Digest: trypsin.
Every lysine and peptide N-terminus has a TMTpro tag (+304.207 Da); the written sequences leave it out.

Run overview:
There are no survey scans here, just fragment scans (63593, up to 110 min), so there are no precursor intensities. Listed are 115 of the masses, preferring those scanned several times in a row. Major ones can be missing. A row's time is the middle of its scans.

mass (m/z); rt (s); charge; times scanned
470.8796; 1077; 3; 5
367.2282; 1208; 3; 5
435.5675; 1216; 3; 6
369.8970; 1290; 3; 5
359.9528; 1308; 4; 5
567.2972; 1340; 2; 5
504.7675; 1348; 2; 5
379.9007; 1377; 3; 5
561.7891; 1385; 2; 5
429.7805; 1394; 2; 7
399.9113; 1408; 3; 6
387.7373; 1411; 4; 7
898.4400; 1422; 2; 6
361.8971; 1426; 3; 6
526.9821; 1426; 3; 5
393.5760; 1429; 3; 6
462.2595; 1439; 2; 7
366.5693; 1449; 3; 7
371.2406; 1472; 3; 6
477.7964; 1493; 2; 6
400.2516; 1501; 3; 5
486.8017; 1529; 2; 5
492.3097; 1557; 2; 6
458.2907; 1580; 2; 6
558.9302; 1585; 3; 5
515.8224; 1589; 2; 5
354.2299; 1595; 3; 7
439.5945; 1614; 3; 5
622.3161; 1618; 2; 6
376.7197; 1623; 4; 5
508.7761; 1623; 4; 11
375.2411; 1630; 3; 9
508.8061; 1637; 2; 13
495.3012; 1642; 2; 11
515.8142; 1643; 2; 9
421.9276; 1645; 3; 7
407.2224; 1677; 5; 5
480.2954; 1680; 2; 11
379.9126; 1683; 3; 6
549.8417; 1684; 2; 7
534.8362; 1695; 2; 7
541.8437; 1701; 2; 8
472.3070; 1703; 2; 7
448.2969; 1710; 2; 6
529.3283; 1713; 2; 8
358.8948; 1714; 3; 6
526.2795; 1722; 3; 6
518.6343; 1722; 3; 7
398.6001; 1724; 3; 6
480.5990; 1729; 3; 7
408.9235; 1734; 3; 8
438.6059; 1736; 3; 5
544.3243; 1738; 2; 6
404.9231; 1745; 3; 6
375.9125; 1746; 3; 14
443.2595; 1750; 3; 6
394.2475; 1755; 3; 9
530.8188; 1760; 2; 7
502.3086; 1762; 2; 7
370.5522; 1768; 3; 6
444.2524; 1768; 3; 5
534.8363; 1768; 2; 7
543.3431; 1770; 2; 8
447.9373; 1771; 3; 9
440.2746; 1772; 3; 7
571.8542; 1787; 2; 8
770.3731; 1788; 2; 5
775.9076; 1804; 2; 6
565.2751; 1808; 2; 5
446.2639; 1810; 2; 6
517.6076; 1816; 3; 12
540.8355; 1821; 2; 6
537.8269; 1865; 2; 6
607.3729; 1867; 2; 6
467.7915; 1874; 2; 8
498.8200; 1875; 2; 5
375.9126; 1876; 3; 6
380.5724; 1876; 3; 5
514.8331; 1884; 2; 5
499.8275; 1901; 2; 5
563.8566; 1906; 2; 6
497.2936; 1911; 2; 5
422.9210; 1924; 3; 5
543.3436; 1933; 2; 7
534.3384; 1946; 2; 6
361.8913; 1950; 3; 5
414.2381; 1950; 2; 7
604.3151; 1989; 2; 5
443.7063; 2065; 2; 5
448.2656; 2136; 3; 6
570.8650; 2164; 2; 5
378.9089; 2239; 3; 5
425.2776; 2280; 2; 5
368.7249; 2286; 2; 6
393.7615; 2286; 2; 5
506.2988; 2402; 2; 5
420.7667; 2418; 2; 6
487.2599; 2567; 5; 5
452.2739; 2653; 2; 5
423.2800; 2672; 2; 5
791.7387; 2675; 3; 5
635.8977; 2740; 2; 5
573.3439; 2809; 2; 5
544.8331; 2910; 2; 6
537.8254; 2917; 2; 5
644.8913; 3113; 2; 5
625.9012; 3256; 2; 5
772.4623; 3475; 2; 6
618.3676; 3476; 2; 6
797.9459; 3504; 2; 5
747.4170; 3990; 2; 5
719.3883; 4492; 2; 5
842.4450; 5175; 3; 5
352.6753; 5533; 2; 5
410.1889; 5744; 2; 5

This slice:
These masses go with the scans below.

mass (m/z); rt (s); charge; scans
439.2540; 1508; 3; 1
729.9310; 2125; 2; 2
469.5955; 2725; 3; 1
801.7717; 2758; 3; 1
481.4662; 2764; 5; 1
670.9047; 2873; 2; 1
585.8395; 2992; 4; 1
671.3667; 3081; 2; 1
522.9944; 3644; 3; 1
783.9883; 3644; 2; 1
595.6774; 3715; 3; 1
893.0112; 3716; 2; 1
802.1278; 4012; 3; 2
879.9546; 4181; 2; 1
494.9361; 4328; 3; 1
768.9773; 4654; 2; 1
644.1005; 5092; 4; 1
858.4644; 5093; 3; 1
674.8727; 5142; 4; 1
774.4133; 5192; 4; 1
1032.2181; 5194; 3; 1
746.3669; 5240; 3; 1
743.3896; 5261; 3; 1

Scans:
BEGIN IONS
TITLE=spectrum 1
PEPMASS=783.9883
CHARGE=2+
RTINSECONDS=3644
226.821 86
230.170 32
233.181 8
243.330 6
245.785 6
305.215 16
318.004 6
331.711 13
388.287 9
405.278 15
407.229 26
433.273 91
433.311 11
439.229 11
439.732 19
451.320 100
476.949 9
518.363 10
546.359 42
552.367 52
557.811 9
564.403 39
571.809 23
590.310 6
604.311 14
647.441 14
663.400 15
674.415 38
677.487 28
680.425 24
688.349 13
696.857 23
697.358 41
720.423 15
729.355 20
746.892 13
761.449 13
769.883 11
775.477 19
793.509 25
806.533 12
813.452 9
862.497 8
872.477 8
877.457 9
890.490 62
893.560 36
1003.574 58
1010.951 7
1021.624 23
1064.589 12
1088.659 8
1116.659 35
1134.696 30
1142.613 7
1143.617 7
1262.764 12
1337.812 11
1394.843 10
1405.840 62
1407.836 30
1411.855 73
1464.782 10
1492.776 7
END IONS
Peptide call: QIQSEIIK
How sure: 0.99
Peak labels: 451.320 y1; 564.403 y2; 677.487 y3; 806.533 y4; 893.560 y5; 1021.624 y6; 1134.696 y7; 433.273 b1; 546.359 b2; 674.415 b3; 761.449 b4; 890.490 b5; 1003.574 b6; 1116.659 b7; 433.311 y1-H2O; 872.477 b5-H2O; 405.278 a1; 518.363 a2; 862.497 a5; 1088.659 a7; 775.477 prec-NH3^2; 305.215 tag ion

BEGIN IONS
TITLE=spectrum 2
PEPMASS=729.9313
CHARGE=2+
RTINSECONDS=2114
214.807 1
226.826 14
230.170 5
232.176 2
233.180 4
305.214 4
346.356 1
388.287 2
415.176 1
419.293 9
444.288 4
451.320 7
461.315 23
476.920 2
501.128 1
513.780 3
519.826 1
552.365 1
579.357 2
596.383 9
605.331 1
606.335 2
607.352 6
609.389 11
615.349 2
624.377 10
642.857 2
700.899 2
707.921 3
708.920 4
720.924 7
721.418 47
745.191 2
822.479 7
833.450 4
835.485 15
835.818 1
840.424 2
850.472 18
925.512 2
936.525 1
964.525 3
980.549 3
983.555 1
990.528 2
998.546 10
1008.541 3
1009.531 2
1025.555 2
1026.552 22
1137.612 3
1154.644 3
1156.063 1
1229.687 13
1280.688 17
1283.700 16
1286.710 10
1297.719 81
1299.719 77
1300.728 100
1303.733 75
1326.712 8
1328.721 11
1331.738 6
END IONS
Peptide call: RYPEGTK
How sure: 0.99
Peak labels: 451.320 y1; 552.365 y2; 609.389 y3; 835.485 y5; 998.546 y6; 461.315 b1; 624.377 b2; 850.472 b4; 1008.541 b6; 607.352 b2-NH3; 833.450 b4-NH3; 990.528 b6-H2O; 596.383 a2; 822.479 a4; 980.549 a6; 720.924 prec-H2O^2; 305.214 tag ion

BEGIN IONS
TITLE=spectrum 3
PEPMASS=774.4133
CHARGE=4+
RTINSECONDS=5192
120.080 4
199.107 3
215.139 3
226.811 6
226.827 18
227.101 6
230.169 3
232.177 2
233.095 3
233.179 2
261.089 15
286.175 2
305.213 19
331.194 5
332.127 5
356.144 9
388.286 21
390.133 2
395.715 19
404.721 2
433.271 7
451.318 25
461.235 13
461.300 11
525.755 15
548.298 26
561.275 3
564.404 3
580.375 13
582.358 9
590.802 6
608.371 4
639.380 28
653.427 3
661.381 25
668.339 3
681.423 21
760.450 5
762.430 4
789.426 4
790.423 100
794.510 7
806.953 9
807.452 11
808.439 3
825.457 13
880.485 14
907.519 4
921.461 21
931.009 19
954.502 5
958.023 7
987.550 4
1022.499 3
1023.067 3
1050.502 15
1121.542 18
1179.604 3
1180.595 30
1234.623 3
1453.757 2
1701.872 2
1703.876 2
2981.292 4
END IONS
Peptide call: QDLEMEALTFKPEEWGMK
How sure: 0.99
Peak labels: 451.318 y1; 582.358 y2; 639.380 y3; 825.457 y4; 954.502 y5; 1180.595 y7; 590.802 y7^2; 806.953 y8^2; 880.485 y9^2; 931.009 y10^2; 987.550 y11^2; 1023.067 y12^2; 433.271 b1; 548.298 b2; 661.381 b3; 790.423 b4; 921.461 b5; 1050.502 b6; 1121.542 b7; 1234.623 b8; 958.023 b11^2; 807.452 y4-H2O; 808.439 y4-NH3; 404.721 y4-NH3^2; 762.430 a4; 199.107 int PE-CO; 215.139 int LT; 227.101 int PE; 233.095 int EM-CO; 261.089 int EM; 286.175 int ALT; 332.127 int MEA; 356.144 int PEE; 390.133 int EME; 580.375 int FK; 681.423 int TFK; 794.510 int LTFK; 120.080 immonium F; 305.213 tag ion

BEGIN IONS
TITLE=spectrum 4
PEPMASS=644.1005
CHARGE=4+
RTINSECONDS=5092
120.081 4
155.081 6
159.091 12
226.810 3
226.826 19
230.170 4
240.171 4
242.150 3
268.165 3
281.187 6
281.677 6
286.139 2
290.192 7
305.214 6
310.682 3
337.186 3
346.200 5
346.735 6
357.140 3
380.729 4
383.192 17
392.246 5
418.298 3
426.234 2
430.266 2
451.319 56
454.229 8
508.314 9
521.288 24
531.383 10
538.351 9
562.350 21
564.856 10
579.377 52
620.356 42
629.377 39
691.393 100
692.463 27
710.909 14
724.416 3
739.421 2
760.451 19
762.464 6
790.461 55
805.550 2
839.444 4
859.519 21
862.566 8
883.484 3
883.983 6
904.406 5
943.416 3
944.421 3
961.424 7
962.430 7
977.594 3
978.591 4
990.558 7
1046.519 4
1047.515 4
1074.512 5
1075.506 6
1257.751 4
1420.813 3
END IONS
Peptide call: RIENVVLEYWQDADSK
How sure: 0.98
Peak labels: 451.319 y1; 538.351 y2; 724.416 y4; 839.444 y5; 508.314 b6^2; 564.856 b7^2; 1257.751 b8; 629.377 b8^2; 1420.813 b9; 710.909 b9^2; 159.091 immonium W; 305.214 tag ion

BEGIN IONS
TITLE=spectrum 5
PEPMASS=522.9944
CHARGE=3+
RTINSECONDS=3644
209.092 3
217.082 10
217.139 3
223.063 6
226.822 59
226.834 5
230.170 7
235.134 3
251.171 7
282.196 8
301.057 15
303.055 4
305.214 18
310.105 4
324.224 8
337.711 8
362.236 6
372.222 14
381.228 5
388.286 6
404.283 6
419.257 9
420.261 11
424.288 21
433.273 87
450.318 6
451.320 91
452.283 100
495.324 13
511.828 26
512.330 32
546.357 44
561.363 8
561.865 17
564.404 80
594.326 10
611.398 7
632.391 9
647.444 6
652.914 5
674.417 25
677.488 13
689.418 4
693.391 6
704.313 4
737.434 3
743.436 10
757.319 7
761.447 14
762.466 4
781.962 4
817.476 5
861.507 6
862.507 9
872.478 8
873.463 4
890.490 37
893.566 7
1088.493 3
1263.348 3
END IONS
The same neutral mass as scan 1, in a different charge state and at about the same time. The peaks in common include that scan's b2, b3, b4, b5, y1, y2, y3 and y5.
Peptide call: QIQSEIIK
How sure: 0.99
Peak labels: 451.320 y1; 564.404 y2; 677.488 y3; 893.566 y5; 433.273 b1; 546.357 b2; 674.417 b3; 761.447 b4; 890.490 b5; 743.436 b4-H2O; 872.478 b5-H2O; 873.463 b5-NH3; 217.082 int SE; 305.214 tag ion

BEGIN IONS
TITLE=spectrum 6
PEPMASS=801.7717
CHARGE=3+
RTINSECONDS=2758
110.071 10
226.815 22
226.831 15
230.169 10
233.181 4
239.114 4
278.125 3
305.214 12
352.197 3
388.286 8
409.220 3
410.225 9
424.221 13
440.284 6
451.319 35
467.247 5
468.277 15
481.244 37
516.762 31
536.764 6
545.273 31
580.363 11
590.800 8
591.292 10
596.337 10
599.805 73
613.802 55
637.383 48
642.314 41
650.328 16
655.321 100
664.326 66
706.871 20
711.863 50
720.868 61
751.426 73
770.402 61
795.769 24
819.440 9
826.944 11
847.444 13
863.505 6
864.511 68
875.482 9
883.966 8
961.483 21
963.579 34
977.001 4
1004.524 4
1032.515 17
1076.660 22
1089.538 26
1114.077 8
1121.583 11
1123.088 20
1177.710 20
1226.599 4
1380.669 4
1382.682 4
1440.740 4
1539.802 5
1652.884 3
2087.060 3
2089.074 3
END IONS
Peptide call: YQGGHNAGHTLVINGEK
How sure: 0.99
Peak labels: 451.319 y1; 580.363 y2; 637.383 y3; 751.426 y4; 864.511 y5; 963.579 y6; 1076.660 y7; 1177.710 y8; 468.277 b1; 596.337 b2; 847.444 b5; 424.221 b5^2; 961.483 b6; 481.244 b6^2; 1032.515 b7; 516.762 b7^2; 1089.538 b8; 545.273 b8^2; 1226.599 b9; 613.802 b9^2; 664.326 b10^2; 1440.740 b11; 720.868 b11^2; 1539.802 b12; 770.402 b12^2; 1652.884 b13; 826.944 b13^2; 883.966 b14^2; 977.001 b16^2; 536.764 b8-NH3^2; 655.321 b10-H2O^2; 711.863 b11-H2O^2; 440.284 a1; 819.440 a5; 1004.524 a7; 795.769 prec-H2O^3; 239.114 int HT; 352.197 int HTL; 409.220 int GHTL; 110.071 immonium H; 305.214 tag ion

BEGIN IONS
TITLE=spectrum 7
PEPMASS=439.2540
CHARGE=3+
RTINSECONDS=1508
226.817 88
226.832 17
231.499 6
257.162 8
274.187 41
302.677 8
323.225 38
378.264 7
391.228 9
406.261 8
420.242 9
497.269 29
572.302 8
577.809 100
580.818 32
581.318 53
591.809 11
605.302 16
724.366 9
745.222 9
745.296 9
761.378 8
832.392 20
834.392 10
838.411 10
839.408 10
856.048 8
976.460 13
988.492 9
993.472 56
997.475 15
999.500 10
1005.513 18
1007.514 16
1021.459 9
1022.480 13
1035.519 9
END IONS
Peptide call: not identified

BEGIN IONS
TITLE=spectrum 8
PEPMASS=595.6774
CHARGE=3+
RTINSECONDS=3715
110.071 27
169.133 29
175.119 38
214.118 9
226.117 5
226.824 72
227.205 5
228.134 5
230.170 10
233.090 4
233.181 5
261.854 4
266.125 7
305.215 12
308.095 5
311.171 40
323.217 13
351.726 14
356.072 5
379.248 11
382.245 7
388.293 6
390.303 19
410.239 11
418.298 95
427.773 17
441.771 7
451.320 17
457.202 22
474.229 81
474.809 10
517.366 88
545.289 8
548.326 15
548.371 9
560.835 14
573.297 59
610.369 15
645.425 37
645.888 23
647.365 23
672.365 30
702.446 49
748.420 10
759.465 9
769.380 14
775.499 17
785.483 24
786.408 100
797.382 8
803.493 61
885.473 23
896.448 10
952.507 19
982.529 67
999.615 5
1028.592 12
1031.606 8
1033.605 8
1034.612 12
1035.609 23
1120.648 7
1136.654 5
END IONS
Peptide call: IVQGTPVNVVPSDR
How sure: 0.99
Peak labels: 175.119 y1; 474.229 y4; 573.297 y5; 672.365 y6; 786.408 y7; 885.473 y8; 982.529 y9; 418.298 b1; 517.366 b2; 645.425 b3; 702.446 b4; 803.493 b5; 999.615 b7; 457.202 y4-NH3; 769.380 y7-NH3; 785.483 b5-H2O; 390.303 a1; 775.499 a5; 214.118 int VN; 228.134 int VQ; 311.171 int PVN; 410.239 int PVNV; 305.215 tag ion

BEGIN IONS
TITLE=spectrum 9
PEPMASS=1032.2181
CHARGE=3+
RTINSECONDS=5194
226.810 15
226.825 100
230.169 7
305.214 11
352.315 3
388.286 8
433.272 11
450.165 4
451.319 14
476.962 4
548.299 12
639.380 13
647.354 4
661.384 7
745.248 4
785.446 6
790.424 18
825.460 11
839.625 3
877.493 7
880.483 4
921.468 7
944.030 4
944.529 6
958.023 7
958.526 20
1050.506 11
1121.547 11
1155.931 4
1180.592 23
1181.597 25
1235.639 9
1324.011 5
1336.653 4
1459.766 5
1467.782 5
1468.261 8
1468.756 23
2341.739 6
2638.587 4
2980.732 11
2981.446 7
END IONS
Same neutral mass as scan 3, at another charge and at about the same time. Recurring here: that scan's b6, b7, b11^2, y1, y3, y4, y7 and y9^2.
Peptide call: QDLEMEALTFKPEEWGMK
How sure: 0.99
Peak labels: 451.319 y1; 639.380 y3; 825.460 y4; 1180.592 y7; 880.483 y9^2; 433.272 b1; 548.299 b2; 661.384 b3; 790.424 b4; 921.468 b5; 1050.506 b6; 1121.547 b7; 958.023 b11^2; 305.214 tag ion; 1181.597 y7 isotope

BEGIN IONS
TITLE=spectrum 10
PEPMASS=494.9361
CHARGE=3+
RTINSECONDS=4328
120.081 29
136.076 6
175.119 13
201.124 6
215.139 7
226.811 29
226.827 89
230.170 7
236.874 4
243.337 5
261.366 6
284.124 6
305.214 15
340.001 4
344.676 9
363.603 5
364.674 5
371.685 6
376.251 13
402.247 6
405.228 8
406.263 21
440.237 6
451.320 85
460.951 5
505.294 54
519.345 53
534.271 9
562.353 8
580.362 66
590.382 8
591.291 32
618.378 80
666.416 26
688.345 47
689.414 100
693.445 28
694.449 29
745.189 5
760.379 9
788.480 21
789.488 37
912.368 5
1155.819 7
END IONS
Peptide call: TLFEPGEMVR
How sure: 0.99
Peak labels: 175.119 y1; 405.228 y3; 534.271 y4; 591.291 y5; 688.345 y6; 344.676 y6^2; 406.263 b1; 519.345 b2; 666.416 b3; 284.124 int EPG; 120.081 immonium F; 305.214 tag ion
Probable second peptide in the scan: AELAVLEK [z=3] - 451.320 y1; 505.294 b2; 580.362 y2; 618.378 b3; 689.414 b4; 693.445 y3; 788.480 b5

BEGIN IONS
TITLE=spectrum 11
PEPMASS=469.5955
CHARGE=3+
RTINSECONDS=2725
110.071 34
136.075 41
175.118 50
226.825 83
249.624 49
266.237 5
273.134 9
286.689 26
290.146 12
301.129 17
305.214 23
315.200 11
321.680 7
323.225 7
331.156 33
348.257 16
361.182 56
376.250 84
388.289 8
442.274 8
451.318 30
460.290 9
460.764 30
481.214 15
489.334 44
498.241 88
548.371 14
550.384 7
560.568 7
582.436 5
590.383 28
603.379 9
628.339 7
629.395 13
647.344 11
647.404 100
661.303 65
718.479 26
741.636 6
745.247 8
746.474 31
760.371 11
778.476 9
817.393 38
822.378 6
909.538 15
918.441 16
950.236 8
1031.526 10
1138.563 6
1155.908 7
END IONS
Peptide call: ALTGVYHADR
How sure: 0.99
Peak labels: 175.118 y1; 290.146 y2; 361.182 y3; 498.241 y4; 249.624 y4^2; 661.303 y5; 331.156 y5^2; 760.371 y6; 817.393 y7; 273.134 y7^3; 918.441 y8; 1031.526 y9; 376.250 b1; 489.334 b2; 590.383 b3; 647.404 b4; 746.474 b5; 909.538 b6; 481.214 y4-NH3; 629.395 b4-H2O; 348.257 a1; 718.479 a5; 301.129 int YH; 110.071 immonium H; 136.075 immonium Y; 305.214 tag ion

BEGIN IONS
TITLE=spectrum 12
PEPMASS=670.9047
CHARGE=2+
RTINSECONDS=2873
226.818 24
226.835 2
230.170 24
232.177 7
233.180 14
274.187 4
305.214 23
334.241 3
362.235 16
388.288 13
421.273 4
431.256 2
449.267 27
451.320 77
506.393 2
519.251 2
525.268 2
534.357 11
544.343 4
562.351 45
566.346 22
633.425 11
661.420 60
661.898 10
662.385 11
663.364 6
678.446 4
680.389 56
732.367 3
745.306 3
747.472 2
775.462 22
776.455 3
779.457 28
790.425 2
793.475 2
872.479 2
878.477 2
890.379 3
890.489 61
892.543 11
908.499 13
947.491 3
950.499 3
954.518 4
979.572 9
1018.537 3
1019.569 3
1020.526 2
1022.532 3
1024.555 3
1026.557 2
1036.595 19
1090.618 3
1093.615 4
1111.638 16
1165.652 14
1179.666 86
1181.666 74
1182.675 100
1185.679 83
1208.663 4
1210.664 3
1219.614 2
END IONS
Peptide call: GSLVNDK
How sure: 0.99
Peak labels: 451.320 y1; 566.346 y2; 680.389 y3; 779.457 y4; 892.543 y5; 979.572 y6; 362.235 b1; 449.267 b2; 562.351 b3; 661.420 b4; 775.462 b5; 890.489 b6; 663.364 y3-NH3; 431.256 b2-H2O; 544.343 b3-H2O; 872.479 b6-H2O; 334.241 a1; 421.273 a2; 534.357 a3; 633.425 a4; 747.472 a5; 661.898 prec-H2O^2; 662.385 prec-NH3^2; 305.214 tag ion

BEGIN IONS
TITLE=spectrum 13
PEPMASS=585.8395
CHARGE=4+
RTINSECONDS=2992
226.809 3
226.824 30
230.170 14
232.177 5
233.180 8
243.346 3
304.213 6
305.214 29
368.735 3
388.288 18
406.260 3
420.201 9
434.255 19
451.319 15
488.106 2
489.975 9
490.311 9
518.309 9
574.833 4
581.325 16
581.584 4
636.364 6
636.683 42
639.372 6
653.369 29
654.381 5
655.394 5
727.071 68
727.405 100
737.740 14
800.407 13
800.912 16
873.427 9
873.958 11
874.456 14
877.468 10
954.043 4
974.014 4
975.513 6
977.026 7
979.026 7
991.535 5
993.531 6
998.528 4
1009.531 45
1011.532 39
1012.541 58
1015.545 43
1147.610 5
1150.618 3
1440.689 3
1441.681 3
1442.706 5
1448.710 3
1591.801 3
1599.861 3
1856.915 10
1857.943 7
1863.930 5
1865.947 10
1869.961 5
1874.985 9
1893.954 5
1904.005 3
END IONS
Peptide call: EFYEKPTTERK
How sure: 0.99
Peak labels: 451.319 y1; 304.213 y2^2; 368.735 y3^2; 518.309 y6^2; 489.975 y7^3; 954.043 y10^2; 636.364 y10^3; 434.255 b1; 581.325 b2; 873.427 b4; 653.369 b5^2; 406.260 a1; 581.584 prec-NH3^4; 305.214 tag ion; 490.311 y7^3 isotope

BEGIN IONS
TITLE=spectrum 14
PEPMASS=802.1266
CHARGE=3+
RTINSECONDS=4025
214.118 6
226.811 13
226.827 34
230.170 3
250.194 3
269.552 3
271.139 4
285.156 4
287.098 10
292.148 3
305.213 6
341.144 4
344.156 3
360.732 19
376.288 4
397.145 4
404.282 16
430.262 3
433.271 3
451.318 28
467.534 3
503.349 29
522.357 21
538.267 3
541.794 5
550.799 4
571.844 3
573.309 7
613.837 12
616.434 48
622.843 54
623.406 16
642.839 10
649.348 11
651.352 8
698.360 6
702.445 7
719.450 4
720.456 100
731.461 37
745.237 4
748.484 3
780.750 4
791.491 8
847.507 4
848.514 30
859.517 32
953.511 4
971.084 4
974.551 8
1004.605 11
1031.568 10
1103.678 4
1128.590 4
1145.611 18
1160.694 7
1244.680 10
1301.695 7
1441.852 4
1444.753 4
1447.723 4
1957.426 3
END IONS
Peptide call: VVIDQN[Deamidated]GNVGVGVGAPTAK
How sure: 0.99
Peak labels: 451.318 y1; 522.357 y2; 623.406 y3; 720.456 y4; 360.732 y4^2; 791.491 y5; 848.514 y6; 1004.605 y8; 1103.678 y9; 1160.694 y10; 404.282 b1; 503.349 b2; 616.434 b3; 731.461 b4; 859.517 b5; 974.551 b6; 1031.568 b7; 1145.611 b8; 1244.680 b9; 1301.695 b10; 702.445 y4-H2O; 571.844 y10-H2O^2; 1128.590 b8-NH3; 376.288 a1; 214.118 int NV; 271.139 int GNV; 285.156 int GVGA; 287.098 int N[Deamidated]GN; 305.213 tag ion

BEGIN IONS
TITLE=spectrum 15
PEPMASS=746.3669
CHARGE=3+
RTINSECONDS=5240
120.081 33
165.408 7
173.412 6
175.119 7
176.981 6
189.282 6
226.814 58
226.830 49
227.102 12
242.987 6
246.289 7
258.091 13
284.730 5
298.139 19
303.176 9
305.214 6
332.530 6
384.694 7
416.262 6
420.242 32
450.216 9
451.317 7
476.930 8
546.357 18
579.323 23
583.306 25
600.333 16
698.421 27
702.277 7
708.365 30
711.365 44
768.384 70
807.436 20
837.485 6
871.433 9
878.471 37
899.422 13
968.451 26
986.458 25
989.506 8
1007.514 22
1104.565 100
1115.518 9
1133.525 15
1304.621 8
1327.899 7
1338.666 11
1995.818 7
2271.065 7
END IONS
Peptide call: DYQGMSFPEAVEYLAGR
How sure: 0.99
Peak labels: 175.119 y1; 303.176 y3; 416.262 y4; 579.323 y5; 708.365 y6; 807.436 y7; 878.471 y8; 1007.514 y9; 1104.565 y10; 1338.666 y12; 420.242 b1; 583.306 b2; 711.365 b3; 768.384 b4; 899.422 b5; 986.458 b6; 1133.525 b7; 989.506 y9-H2O; 968.451 b6-H2O; 1115.518 b7-H2O; 871.433 a5; 227.102 int PE; 298.139 int PEA; 120.081 immonium F; 305.214 tag ion

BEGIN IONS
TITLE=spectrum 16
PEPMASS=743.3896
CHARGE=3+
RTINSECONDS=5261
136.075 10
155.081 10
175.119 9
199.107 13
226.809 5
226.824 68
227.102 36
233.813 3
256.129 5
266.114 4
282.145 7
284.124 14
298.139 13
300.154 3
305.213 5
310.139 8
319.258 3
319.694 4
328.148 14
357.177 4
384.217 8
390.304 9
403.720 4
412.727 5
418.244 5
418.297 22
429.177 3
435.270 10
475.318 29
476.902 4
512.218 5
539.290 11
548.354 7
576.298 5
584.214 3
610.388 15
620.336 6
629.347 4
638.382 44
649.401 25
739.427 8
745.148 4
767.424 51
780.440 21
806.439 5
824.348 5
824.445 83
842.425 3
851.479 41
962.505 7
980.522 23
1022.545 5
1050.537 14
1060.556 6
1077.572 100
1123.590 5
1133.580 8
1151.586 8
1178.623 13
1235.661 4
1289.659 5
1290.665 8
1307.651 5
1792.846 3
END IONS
Peptide call: LGYEGPETPEAMTLFIR
How sure: 0.99
Peak labels: 175.119 y1; 435.270 y3; 548.354 y4; 649.401 y5; 780.440 y6; 851.479 y7; 980.522 y8; 1077.572 y9; 539.290 y9^2; 1178.623 y10; 1307.651 y11; 418.297 b1; 475.318 b2; 638.382 b3; 767.424 b4; 824.445 b5; 1050.537 b7; 1151.586 b8; 418.244 y3-NH3; 962.505 y8-H2O; 1060.556 y9-NH3; 1289.659 y11-H2O; 1792.846 y16-H2O; 806.439 b5-H2O; 1133.580 b8-H2O; 390.304 a1; 610.388 a3; 739.427 a4; 1022.545 a7; 1123.590 a8; 155.081 int GP; 199.107 int TP; 227.102 int PE; 266.114 int EGP-H2O; 284.124 int EGP; 298.139 int PEA; 310.139 int PET-H2O; 328.148 int PET; 429.177 int PEAM; 136.075 immonium Y; 305.213 tag ion; 1290.665 y11-H2O isotope

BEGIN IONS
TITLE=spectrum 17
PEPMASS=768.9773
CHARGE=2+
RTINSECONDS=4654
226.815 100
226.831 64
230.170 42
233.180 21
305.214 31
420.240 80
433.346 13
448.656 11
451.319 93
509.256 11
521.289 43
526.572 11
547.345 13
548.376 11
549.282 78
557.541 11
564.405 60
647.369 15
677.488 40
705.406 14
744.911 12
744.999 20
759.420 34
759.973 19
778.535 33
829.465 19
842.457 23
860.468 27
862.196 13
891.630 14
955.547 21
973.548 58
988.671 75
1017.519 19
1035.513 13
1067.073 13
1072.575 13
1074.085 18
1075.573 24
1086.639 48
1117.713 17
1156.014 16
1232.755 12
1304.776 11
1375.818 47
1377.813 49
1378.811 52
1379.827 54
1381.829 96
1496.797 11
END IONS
Peptide call: DEPLTLLK
How sure: 0.99
Peak labels: 451.319 y1; 564.405 y2; 677.488 y3; 778.535 y4; 988.671 y6; 1117.713 y7; 420.240 b1; 549.282 b2; 759.420 b4; 860.468 b5; 973.548 b6; 1086.639 b7; 842.457 b5-H2O; 955.547 b6-H2O; 521.289 a2; 759.973 prec-H2O^2; 305.214 tag ion

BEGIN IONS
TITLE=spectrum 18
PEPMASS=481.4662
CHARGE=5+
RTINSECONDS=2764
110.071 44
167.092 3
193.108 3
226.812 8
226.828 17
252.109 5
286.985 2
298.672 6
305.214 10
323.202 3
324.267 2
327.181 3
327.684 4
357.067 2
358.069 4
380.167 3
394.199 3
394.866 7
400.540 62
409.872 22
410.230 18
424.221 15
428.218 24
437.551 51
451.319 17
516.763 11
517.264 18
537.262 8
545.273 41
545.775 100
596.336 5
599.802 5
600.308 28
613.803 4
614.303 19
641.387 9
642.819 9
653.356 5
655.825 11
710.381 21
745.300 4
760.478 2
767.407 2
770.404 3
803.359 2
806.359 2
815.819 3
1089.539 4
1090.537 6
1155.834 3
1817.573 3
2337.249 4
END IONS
The same neutral mass as scan 6, in a different charge state and at about the same time. Recurring here: that scan's b2, b5^2, b7^2, b8, b8^2, b9^2, b12^2 and y1.
Peptide call: YQGGHNAGHTLVINGEK
How sure: 0.99
Peak labels: 451.319 y1; 596.336 b2; 653.356 b3; 710.381 b4; 424.221 b5^2; 516.763 b7^2; 1089.539 b8; 545.273 b8^2; 613.803 b9^2; 770.404 b12^2; 252.109 int GGH; 380.167 int QGGH; 110.071 immonium H; 305.214 tag ion

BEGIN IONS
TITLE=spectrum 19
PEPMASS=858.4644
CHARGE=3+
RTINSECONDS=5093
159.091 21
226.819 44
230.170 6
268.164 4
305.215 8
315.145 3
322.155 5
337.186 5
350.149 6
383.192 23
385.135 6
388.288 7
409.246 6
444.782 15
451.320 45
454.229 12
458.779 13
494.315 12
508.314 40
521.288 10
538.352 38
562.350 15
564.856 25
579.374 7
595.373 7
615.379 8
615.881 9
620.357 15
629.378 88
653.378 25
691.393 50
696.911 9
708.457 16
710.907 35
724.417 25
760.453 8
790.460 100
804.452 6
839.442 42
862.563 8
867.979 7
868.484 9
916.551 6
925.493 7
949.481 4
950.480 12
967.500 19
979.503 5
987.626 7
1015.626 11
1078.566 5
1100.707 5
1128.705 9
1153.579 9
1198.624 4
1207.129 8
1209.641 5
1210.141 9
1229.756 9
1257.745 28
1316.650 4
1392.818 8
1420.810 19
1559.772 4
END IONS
Same neutral mass as scan 4, in a different charge state and at about the same time. The peaks in common include that scan's b8, b8^2, b9, b9^2, y1, y2, y4 and y5.
Peptide call: RIENVVLEYWQDADSK
How sure: 0.99
Peak labels: 451.320 y1; 538.352 y2; 653.378 y3; 724.417 y4; 839.442 y5; 967.500 y6; 1153.579 y7; 1316.650 y8; 409.246 b4^2; 916.551 b5; 458.779 b5^2; 1015.626 b6; 508.314 b6^2; 1128.705 b7; 564.856 b7^2; 1257.745 b8; 629.378 b8^2; 1420.810 b9; 710.907 b9^2; 867.979 b11^2; 925.493 b12^2; 949.481 y6-H2O; 950.480 y6-NH3; 987.626 a6; 1100.707 a7; 1229.756 a8; 1392.818 a9; 315.145 int WQ; 322.155 int YW-CO; 350.149 int YW; 159.091 immonium W; 305.215 tag ion; 868.484 b11^2 isotope

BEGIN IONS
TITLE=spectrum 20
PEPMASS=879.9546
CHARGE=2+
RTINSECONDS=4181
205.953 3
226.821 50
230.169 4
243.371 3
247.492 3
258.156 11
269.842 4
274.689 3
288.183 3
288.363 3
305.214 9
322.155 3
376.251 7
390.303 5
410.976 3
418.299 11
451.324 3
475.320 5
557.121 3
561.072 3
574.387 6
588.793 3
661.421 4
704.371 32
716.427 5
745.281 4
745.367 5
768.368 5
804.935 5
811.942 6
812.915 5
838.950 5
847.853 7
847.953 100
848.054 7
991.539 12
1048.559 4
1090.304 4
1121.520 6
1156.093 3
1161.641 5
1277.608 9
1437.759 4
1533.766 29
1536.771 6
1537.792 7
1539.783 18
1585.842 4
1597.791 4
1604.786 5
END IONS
Peptide call: LGVSNTDGLFEM[Oxidation]R
How sure: 0.90
Peak labels: 322.155 y2; 768.368 y6; 418.299 b1; 475.320 b2; 574.387 b3; 661.421 b4; 991.539 b7; 1048.559 b8; 1161.641 b9; 1437.759 b11; 258.156 y2-CH4SO; 704.371 y6-CH4SO; 1121.520 y10-CH4SO; 1277.608 y12-CH4SO; 390.303 a1; 847.953 prec-CH4SO^2; 305.214 tag ion

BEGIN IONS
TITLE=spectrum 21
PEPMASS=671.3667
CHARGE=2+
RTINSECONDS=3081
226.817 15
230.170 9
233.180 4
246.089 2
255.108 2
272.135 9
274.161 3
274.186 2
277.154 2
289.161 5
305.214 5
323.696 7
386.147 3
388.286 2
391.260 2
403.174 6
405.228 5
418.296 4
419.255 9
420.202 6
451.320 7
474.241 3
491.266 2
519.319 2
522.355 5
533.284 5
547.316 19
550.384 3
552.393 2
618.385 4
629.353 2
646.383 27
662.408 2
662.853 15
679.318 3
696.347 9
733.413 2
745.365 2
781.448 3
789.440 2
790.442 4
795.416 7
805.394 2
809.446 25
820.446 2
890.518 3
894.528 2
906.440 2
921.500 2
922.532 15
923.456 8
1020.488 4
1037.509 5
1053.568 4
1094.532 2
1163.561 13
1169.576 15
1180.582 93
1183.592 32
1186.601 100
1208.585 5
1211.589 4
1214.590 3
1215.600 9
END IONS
Peptide call: NQVYLMNR
How sure: 0.99
Peak labels: 289.161 y2; 420.202 y3; 533.284 y4; 696.347 y5; 795.416 y6; 419.255 b1; 547.316 b2; 646.383 b3; 809.446 b4; 922.532 b5; 1053.568 b6; 272.135 y2-NH3; 403.174 y3-NH3; 679.318 y5-NH3; 906.440 y7-NH3; 629.353 b3-NH3; 391.260 a1; 519.319 a2; 618.385 a3; 781.448 a4; 662.853 prec-NH3^2; 305.214 tag ion

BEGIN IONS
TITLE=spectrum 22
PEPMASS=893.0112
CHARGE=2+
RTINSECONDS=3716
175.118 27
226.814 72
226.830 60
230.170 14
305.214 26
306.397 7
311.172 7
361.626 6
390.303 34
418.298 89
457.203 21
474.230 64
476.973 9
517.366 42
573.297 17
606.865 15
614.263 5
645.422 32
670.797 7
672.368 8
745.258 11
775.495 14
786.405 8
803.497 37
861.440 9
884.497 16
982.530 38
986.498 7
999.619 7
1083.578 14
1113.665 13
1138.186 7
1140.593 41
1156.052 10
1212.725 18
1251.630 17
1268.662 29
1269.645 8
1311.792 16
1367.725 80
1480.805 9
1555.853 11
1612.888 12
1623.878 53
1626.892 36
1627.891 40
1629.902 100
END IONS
Same neutral mass as scan 8, in a different charge state and at about the same time. Shared peaks include that scan's b5, b7, y1, y4, y5, y6, y7 and y9.
Peptide call: IVQGTPVNVVPSDR
How sure: 0.99
Peak labels: 175.118 y1; 474.230 y4; 573.297 y5; 672.368 y6; 786.405 y7; 982.530 y9; 1083.578 y10; 1140.593 y11; 1268.662 y12; 1367.725 y13; 418.298 b1; 517.366 b2; 645.422 b3; 803.497 b5; 999.619 b7; 1113.665 b8; 1212.725 b9; 1311.792 b10; 457.203 y4-NH3; 1251.630 y12-NH3; 390.303 a1; 775.495 a5; 884.497 prec-NH3^2; 311.172 int PVN; 305.214 tag ion

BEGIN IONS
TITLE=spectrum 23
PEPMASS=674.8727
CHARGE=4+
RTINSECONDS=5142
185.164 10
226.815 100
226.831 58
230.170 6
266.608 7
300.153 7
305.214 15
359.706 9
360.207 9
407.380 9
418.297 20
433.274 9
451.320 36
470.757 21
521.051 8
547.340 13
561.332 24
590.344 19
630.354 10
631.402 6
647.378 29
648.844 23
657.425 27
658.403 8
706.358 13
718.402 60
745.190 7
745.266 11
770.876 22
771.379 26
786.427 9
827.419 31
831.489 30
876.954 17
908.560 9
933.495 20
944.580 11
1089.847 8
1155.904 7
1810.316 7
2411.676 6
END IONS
Peptide call: IENGILVLEDINEHPFRVER
How sure: 0.99
Peak labels: 470.757 y7^2; 648.844 y10^2; 706.358 y11^2; 770.876 y12^2; 827.419 y13^2; 876.954 y14^2; 933.495 y15^2; 418.297 b1; 547.340 b2; 718.402 b4; 831.489 b5; 944.580 b6; 786.427 y6-NH3; 305.214 tag ion; 771.379 y12^2 isotope

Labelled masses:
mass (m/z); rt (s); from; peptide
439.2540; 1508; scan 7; unknown
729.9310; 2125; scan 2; RYPEGTK
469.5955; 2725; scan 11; ALTGVYHADR
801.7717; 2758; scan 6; YQGGHNAGHTLVINGEK
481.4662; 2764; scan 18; YQGGHNAGHTLVINGEK
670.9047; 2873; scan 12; GSLVNDK
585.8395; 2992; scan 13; EFYEKPTTERK
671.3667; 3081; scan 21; NQVYLMNR
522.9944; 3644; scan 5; QIQSEIIK
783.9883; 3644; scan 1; QIQSEIIK
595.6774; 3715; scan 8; IVQGTPVNVVPSDR
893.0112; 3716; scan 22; IVQGTPVNVVPSDR
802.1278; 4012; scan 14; VVIDQN[Deamidated]GNVGVGVGAPTAK
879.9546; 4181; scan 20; LGVSNTDGLFEM[Oxidation]R
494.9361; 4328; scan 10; TLFEPGEMVR
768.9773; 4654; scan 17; DEPLTLLK
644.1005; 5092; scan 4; RIENVVLEYWQDADSK
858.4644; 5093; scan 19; RIENVVLEYWQDADSK
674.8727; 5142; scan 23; IENGILVLEDINEHPFRVER
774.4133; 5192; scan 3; QDLEMEALTFKPEEWGMK
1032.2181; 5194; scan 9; QDLEMEALTFKPEEWGMK
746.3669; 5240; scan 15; DYQGMSFPEAVEYLAGR
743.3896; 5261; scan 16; LGYEGPETPEAMTLFIR